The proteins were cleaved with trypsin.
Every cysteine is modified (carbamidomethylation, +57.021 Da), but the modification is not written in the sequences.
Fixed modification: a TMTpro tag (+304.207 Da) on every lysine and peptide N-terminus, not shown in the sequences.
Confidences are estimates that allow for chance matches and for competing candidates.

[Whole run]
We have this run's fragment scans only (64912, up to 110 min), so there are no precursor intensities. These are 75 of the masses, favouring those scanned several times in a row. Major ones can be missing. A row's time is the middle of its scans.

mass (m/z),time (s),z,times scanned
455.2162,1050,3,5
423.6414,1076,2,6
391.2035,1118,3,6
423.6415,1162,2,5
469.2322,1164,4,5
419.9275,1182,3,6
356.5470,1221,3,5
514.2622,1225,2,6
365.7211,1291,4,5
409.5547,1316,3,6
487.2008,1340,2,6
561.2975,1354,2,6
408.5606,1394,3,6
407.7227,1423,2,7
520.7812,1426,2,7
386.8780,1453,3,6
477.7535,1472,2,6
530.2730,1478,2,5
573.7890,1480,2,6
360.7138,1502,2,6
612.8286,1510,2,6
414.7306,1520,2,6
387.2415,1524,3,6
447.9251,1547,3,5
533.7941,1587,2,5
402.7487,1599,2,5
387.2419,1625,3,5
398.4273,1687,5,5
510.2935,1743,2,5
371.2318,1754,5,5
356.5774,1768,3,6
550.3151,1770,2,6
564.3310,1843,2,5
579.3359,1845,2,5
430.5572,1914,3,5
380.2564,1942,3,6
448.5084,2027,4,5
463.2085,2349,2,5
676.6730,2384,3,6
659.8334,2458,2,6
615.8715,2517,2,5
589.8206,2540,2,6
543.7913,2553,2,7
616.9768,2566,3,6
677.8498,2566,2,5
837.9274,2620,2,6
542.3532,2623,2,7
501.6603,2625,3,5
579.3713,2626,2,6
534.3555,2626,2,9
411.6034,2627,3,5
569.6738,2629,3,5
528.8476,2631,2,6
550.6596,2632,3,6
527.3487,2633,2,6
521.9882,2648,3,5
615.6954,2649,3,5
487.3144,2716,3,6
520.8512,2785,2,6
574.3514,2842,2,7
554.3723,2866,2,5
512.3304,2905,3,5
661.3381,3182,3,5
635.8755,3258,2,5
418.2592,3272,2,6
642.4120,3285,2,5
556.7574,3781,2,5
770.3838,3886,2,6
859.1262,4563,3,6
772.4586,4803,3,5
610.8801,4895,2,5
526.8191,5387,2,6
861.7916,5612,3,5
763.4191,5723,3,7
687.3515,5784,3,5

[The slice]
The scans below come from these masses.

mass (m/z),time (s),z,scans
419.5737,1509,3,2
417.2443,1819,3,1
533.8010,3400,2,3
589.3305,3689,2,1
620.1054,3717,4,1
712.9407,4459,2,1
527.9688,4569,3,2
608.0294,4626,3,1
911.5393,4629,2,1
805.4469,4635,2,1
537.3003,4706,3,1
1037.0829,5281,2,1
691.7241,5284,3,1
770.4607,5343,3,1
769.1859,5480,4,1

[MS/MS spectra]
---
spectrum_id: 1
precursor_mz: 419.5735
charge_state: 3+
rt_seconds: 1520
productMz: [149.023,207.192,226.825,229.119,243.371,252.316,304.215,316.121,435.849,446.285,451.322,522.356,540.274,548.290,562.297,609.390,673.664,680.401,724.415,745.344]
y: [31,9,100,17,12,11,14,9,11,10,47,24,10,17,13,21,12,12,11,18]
Top hit: no peptide assigned

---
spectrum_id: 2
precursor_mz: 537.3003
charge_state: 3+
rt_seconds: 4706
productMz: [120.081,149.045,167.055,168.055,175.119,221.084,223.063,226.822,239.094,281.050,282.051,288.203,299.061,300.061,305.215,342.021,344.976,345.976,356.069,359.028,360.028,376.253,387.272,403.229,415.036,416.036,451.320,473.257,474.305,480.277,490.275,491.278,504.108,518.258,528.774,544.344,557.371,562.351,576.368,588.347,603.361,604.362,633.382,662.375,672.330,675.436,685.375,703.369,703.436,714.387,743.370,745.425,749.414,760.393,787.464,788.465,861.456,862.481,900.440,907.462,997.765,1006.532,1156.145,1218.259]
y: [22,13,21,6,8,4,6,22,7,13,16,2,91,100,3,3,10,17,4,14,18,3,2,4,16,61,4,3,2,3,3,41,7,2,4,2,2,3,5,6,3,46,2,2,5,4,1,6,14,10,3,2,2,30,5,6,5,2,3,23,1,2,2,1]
Top hit: ADLVFGS(fo)NSVLR (prob. 0.90)
Interpreted peaks:
120.08: immonium F
175.12: y1
288.20: y2
305.22: intact tag
376.25: b1
387.27: y3
474.31: y4
491.28: b2
576.37: a3
588.35: y5
604.36: b3
675.44: a4
703.37: y6
703.44: b4
743.37: y7-NH3
760.39: y7
907.46: y8
1006.53: y9

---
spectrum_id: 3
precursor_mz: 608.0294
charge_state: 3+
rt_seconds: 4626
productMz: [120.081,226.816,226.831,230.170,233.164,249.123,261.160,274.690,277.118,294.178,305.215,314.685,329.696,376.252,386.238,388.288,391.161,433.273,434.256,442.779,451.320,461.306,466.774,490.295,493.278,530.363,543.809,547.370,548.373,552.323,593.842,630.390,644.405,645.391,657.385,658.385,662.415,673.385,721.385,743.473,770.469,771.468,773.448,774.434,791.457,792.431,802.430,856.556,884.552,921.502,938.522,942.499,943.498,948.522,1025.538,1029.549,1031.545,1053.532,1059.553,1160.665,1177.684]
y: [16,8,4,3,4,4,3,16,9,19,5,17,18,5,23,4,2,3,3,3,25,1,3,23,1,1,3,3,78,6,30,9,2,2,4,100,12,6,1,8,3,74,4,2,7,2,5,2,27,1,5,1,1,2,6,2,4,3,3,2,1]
Top hit: AGGPALLFENPK (prob. 0.99)
Interpreted peaks:
120.08: immonium F
233.16: int LF-CO
249.12: int FE-CO
261.16: int LF
274.69: y2(2+)
277.12: int FE
305.22: intact tag
376.25: b1
391.16: int FEN
433.27: b2
451.32: y1
490.30: b3
530.36: y2-H2O
548.37: y2
630.39: a5
644.41: y3-H2O
645.39: y3-NH3
658.39: b5
662.42: y3
743.47: a6
771.47: b6
773.45: y4-H2O
774.43: y4-NH3
791.46: y4
856.56: a7
884.55: b7
921.50: y5-NH3
938.52: y5
1160.67: b9

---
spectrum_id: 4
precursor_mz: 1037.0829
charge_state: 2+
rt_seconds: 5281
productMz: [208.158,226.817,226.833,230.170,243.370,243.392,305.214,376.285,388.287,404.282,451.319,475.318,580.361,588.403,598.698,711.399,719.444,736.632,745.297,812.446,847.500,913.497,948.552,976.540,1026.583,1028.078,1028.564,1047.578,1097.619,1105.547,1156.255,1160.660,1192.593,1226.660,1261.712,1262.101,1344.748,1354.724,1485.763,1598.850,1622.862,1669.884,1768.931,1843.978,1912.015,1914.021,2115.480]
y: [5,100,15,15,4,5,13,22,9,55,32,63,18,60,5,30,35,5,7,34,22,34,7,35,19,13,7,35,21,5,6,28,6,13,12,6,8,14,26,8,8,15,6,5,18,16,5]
Top hit: VAIMQEALTTMEK (prob. 0.99)
Interpreted peaks:
305.21: intact tag
376.29: a1
404.28: b1
451.32: y1
475.32: b2
580.36: y2
588.40: b3
711.40: y3
719.44: b4
812.45: y4
847.50: b5
913.50: y5
948.55: a6
976.54: b6
1026.58: y6
1028.08: parent-H2O(2+)
1028.56: parent-NH3(2+)
1047.58: b7
1097.62: y7
1160.66: b8
1226.66: y8
1261.71: b9
1344.75: b10-H2O
1354.72: y9
1485.76: y10
1598.85: y11
1622.86: b12
1669.88: y12

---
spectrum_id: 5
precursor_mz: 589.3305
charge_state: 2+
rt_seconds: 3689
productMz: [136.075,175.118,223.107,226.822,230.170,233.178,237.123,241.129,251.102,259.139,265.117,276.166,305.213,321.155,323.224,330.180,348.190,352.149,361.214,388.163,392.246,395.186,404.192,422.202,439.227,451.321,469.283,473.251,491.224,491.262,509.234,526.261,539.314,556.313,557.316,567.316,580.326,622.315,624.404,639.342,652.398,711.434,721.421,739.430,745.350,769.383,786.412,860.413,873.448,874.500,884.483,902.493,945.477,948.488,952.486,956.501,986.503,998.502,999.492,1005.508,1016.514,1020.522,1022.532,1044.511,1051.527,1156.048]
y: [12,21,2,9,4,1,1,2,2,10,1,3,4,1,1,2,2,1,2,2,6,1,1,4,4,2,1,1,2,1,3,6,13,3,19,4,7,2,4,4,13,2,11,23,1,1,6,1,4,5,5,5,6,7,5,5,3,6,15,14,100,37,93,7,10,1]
Top hit: SFLSYTR (prob. 0.99)
Interpreted peaks:
136.08: immonium Y
175.12: y1
259.14: y2-NH3
276.17: y2
305.21: intact tag
330.18: int FLS-H2O
348.19: int FLS
352.15: int SYT
392.25: b1
422.20: y3-NH3
439.23: y3
509.23: y4-NH3
526.26: y4
539.31: b2
580.33: parent-H2O(2+)
622.32: y5-NH3
624.40: a3
639.34: y5
652.40: b3
711.43: a4
721.42: b4-H2O
739.43: b4
769.38: y6-NH3
786.41: y6
874.50: a5
884.48: b5-H2O
902.49: b5

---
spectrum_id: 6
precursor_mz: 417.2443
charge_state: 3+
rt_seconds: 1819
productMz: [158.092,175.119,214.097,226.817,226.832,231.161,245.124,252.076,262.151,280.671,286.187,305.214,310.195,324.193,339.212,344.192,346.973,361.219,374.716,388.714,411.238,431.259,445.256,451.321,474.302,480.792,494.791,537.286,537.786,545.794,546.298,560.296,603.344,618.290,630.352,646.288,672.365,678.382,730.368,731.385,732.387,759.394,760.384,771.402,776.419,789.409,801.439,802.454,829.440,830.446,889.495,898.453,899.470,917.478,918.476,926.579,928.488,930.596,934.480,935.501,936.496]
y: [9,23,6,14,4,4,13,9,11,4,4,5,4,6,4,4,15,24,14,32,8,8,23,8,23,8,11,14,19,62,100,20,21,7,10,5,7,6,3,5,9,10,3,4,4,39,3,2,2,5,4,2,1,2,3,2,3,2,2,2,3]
Top hit: RGEEIVSR (prob. 0.99)
Interpreted peaks:
158.09: y1-NH3
175.12: y1
231.16: b1(2+)
245.12: y2-NH3
262.15: y2
305.21: intact tag
324.19: b3(2+)
344.19: y3-NH3
361.22: y3
388.71: b4(2+)
411.24: parent-H2O(3+)
445.26: b5(2+)
474.30: y4
494.79: b6(2+)
603.34: y5
630.35: b3-NH3
732.39: y6
759.39: b4-NH3
771.40: y7-H2O
776.42: b4
789.41: y7

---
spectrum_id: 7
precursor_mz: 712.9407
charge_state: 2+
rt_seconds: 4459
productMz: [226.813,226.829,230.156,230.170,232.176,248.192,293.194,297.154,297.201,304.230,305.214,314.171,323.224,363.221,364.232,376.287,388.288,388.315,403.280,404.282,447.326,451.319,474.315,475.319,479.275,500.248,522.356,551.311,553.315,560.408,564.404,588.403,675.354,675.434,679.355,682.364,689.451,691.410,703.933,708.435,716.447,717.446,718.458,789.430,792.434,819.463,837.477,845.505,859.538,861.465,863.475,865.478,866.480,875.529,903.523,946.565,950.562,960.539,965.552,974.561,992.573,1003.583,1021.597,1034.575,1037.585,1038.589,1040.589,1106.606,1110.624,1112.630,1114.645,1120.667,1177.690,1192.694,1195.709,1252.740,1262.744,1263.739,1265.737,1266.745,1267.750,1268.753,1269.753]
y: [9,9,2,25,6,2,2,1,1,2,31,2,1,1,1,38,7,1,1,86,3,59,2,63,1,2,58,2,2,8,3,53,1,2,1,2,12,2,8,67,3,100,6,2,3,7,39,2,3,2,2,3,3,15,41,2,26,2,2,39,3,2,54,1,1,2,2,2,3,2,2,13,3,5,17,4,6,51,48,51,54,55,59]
Top hit: VALEWAK (prob. 0.99)
Interpreted peaks:
305.21: intact tag
314.17: int ALE
376.29: a1
404.28: b1
447.33: a2
451.32: y1
475.32: b2
500.25: int ALEW
522.36: y2
560.41: a3
588.40: b3
689.45: a4
691.41: y3-NH3
703.93: parent-H2O(2+)
708.44: y3
717.45: b4
819.46: y4-H2O
837.48: y4
875.53: a5
903.52: b5
946.57: a6
950.56: y5
974.56: b6
1003.58: y6-H2O
1021.60: y6

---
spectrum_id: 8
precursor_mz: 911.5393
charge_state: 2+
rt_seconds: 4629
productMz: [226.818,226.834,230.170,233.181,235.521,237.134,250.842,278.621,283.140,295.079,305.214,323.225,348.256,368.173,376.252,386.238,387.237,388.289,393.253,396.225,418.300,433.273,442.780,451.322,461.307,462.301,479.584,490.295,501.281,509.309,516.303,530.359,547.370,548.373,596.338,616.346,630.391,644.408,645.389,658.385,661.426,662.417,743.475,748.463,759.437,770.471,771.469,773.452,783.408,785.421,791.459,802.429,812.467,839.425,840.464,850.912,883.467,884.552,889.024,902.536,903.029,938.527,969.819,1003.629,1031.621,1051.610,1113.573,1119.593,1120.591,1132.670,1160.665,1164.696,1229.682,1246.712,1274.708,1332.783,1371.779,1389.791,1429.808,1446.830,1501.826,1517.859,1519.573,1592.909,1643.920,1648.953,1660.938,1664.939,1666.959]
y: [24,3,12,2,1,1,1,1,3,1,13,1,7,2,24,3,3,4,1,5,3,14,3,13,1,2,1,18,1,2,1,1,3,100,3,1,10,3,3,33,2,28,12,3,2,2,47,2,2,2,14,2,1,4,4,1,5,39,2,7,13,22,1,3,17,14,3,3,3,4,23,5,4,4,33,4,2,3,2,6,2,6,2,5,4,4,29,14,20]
Same neutral mass as scan 3, in a different charge state and at about the same time. The peaks in common include that scan's b6, b7, b9, y1, y2, y3, y4 and y5.
Top hit: AGGPALLFENPK (prob. 0.99)
Interpreted peaks:
283.14: int GGPA
305.21: intact tag
348.26: a1
376.25: b1
433.27: b2
451.32: y1
462.30: a3
490.30: b3
530.36: y2-H2O
548.37: y2
630.39: a5
644.41: y3-H2O
645.39: y3-NH3
658.39: b5
662.42: y3
743.48: a6
771.47: b6
773.45: y4-H2O
791.46: y4
884.55: b7
902.54: parent-H2O(2+)
903.03: parent-NH3(2+)
938.53: y5
1003.63: a8
1031.62: b8
1051.61: y6
1132.67: a9
1160.67: b9
1164.70: y7
1246.71: a10
1274.71: b10
1332.78: y9
1429.81: y11-NH3
1446.83: y11

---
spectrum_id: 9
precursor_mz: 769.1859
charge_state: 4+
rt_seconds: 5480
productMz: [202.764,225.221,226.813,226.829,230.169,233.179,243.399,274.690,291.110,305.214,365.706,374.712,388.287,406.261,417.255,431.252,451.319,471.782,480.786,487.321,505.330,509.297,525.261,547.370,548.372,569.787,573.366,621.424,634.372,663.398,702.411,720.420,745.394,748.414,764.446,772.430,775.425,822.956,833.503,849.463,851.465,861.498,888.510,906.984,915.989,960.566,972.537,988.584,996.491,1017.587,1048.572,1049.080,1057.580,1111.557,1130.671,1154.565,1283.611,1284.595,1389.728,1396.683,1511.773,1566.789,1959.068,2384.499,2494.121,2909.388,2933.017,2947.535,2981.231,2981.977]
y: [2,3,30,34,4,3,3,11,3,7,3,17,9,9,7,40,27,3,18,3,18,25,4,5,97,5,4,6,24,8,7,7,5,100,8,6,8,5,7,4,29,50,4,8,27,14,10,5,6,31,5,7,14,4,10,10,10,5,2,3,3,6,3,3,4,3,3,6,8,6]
Top hit: TVENIVGLIEGTKEW(diox)TDPK (prob. 0.90)
Interpreted peaks:
274.69: y2(2+)
305.21: intact tag
406.26: b1
451.32: y1
487.32: b2-H2O
505.33: b2
548.37: y2
634.37: b3
663.40: y3
720.42: a4
748.41: b4
764.45: y4
772.43: y7(2+)
822.96: y8(2+)
833.50: a5
851.47: y9(2+)
861.50: b5
906.98: y10-H2O(2+)
915.99: y10(2+)
960.57: b6
972.54: y11(2+)
1017.59: b7
1048.57: y13-H2O(2+)
1049.08: y13-H2O(2+) iso1
1057.58: y13(2+)
1111.56: y6
1130.67: b8

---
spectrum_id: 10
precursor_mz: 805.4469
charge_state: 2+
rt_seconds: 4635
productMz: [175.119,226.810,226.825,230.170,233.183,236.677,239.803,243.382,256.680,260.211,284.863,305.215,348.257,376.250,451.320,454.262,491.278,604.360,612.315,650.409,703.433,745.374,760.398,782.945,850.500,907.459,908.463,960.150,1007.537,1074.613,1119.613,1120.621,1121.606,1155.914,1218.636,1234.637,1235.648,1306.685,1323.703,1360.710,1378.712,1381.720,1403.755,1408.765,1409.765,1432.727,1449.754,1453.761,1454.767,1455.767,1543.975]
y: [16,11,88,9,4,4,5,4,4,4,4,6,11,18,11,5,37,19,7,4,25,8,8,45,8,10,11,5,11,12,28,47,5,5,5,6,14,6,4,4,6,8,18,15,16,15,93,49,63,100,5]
Top hit: ADLVFGS(fo)NSVLR (prob. 0.45) or ADLVFGSNS(fo)VLR (prob. 0.45)
Interpreted peaks, assuming the first:
175.12: y1
305.22: intact tag
348.26: a1
376.25: b1
491.28: b2
604.36: b3
703.43: b4
760.40: y7
850.50: b5
907.46: y8
908.46: y8 iso1
1119.61: y10
1234.64: y11

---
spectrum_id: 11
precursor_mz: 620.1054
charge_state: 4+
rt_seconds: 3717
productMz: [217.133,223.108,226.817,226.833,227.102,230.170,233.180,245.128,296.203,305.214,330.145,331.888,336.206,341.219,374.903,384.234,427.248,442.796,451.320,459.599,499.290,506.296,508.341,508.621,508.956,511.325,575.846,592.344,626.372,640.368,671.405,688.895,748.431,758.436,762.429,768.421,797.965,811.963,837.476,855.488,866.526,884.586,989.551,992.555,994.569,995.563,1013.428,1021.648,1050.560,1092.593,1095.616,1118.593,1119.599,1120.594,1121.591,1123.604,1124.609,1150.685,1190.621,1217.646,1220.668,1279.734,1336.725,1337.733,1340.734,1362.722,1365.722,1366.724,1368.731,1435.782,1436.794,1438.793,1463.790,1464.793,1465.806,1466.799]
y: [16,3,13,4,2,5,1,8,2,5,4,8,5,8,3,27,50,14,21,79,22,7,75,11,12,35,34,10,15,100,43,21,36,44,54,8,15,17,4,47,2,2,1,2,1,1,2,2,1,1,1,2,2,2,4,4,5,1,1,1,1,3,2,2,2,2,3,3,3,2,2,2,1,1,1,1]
Top hit: KFHEEPFVPSYGK (prob. 0.99)
Interpreted peaks:
217.13: int PF-CO
227.10: int EP
245.13: int PF
305.21: intact tag
336.21: y3(2+)
341.22: b3(3+)
384.23: b4(3+)
427.25: b5(3+)
442.80: b2(2+)
451.32: y1
459.60: b6(3+)
508.34: y2
508.62: b7(3+)
508.96: b7(3+) iso1
511.33: b3(2+)
575.85: b4(2+)
640.37: b5(2+)
671.41: y3
688.90: b6(2+)
758.44: y4
762.43: b7(2+)
811.96: b8(2+)
837.48: y5-H2O
855.49: y5
884.59: b2
1021.65: b3
1150.69: b4
1279.73: b5

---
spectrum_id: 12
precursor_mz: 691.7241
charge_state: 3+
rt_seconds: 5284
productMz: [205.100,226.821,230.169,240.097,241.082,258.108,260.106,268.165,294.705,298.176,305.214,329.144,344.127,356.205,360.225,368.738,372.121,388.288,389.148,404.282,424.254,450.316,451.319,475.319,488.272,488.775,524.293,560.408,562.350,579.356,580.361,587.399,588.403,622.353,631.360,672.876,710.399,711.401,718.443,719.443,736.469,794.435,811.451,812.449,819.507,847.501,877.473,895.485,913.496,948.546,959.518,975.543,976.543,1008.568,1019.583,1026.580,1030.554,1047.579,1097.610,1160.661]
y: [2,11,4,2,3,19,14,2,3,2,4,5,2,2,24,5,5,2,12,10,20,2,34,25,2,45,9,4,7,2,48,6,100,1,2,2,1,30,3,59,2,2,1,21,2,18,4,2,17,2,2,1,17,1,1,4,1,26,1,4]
Same neutral mass as scan 4, in a different charge state and at about the same time. Shared peaks include that scan's b8, y1, y2, y3, y4, y5, y6 and y7.
Top hit: VAIMQEALTTMEK (prob. 0.99)
Interpreted peaks:
240.10: int QE-H2O
258.11: int QE
260.11: int MQ
305.21: intact tag
329.14: int QEA
356.21: y3(2+)
389.15: int MQE
404.28: b1
451.32: y1
475.32: b2
560.41: a3
562.35: y2-H2O
580.36: y2
588.40: b3
711.40: y3
719.44: b4
794.44: y4-H2O
812.45: y4
819.51: a5
847.50: b5
895.49: y5-H2O
913.50: y5
948.55: a6
959.52: b6-NH3
976.54: b6
1008.57: y6-H2O
1019.58: a7
1026.58: y6
1030.55: b7-NH3
1047.58: b7
1097.61: y7
1160.66: b8

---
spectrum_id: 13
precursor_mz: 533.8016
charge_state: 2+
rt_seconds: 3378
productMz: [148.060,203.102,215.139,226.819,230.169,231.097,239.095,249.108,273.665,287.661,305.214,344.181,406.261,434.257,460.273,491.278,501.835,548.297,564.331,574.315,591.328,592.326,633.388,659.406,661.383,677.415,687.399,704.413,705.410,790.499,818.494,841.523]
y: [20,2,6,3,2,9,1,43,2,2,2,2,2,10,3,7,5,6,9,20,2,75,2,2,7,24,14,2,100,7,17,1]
Top hit: EGTLITE (prob. 0.99)
Interpreted peaks:
148.06: y1
215.14: int TL
231.10: y2-H2O
249.11: y2
305.21: intact tag
344.18: y3-H2O
406.26: a1
434.26: b1
491.28: b2
564.33: a3
574.32: b3-H2O
592.33: b3
677.42: a4
687.40: b4-H2O
705.41: b4
790.50: a5
818.49: b5

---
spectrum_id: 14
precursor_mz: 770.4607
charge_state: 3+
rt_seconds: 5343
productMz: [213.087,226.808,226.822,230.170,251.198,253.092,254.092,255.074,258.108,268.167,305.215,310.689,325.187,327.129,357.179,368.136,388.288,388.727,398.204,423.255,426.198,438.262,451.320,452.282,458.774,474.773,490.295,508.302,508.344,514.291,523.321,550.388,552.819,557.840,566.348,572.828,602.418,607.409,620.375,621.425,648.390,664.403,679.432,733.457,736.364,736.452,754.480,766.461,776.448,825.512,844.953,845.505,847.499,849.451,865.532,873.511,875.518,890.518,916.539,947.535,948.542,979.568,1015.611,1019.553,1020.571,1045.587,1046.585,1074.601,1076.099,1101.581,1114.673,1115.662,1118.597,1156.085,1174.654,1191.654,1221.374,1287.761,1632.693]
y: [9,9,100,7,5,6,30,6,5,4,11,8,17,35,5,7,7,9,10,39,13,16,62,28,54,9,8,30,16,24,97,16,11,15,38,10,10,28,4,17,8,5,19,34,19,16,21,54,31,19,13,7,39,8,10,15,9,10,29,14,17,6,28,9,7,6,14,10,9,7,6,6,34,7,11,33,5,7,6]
Top hit: VVVNEAVVEQIAFGVK (prob. 0.99)
Interpreted peaks:
305.22: intact tag
451.32: y1
550.39: y2
602.42: b3
607.41: y3
754.48: y4
825.51: y5
845.51: b5
916.54: b6
1015.61: b7
1114.67: b8
Probable second peptide in the scan: TLEELGVGALFHDIGK, 3+, precursor 769.78. Ions: y2 508.34, y3 621.43, b3 648.39, y4 736.45, y5 873.51, b5 890.52, b6 947.54, y6 1020.57

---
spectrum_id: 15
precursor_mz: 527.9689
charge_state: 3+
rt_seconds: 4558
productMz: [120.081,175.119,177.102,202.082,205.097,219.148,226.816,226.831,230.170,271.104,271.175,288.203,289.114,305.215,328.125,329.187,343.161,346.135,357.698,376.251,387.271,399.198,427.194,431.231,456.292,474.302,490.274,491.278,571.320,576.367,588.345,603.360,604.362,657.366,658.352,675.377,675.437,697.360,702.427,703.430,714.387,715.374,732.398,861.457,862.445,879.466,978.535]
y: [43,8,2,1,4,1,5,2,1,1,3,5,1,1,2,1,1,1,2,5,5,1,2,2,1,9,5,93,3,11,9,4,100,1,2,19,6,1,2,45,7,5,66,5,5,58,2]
Compared with scan 2, this peptide measures about 27.99 Da lighter. Recurring here: scan 2's b2, b3, b4, y1, y2, y3, y4 and y5. Shifted by that mass: scan 2's y6 to 675.38, y7 to 732.40, y8 to 879.47, y9 to 978.54.
Top hit: ADLVFGSNSVLR (prob. 0.99)
Interpreted peaks:
120.08: immonium F
175.12: y1
177.10: int FG-CO
202.08: int SN
205.10: int FG
271.10: int SNS-H2O
271.18: y2-NH3
288.20: y2
289.11: int SNS
305.22: intact tag
329.19: y6-H2O(2+)
346.14: int GSNS
357.70: y7-H2O(2+)
376.25: b1
387.27: y3
431.23: y8-H2O(2+)
456.29: y4-H2O
474.30: y4
491.28: b2
571.32: y5-NH3
576.37: a3
588.35: y5
604.36: b3
657.37: y6-H2O
658.35: y6-NH3
675.38: y6
675.44: a4
703.43: b4
714.39: y7-H2O
715.37: y7-NH3
732.40: y7
861.46: y8-H2O
862.45: y8-NH3
879.47: y8
978.54: y9

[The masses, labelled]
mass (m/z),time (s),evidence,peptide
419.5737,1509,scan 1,unknown
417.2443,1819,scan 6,RGEEIVSR
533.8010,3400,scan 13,EGTLITE
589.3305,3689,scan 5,SFLSYTR
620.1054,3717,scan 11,KFHEEPFVPSYGK
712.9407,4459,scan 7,VALEWAK
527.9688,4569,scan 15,ADLVFGSNSVLR
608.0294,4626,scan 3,AGGPALLFENPK
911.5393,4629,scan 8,AGGPALLFENPK
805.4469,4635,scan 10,ADLVFGS(fo)NSVLR (site uncertain)
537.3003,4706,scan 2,ADLVFGS(fo)NSVLR
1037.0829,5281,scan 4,VAIMQEALTTMEK
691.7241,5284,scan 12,VAIMQEALTTMEK
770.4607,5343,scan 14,VVVNEAVVEQIAFGVK
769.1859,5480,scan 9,TVENIVGLIEGTKEW(diox)TDPK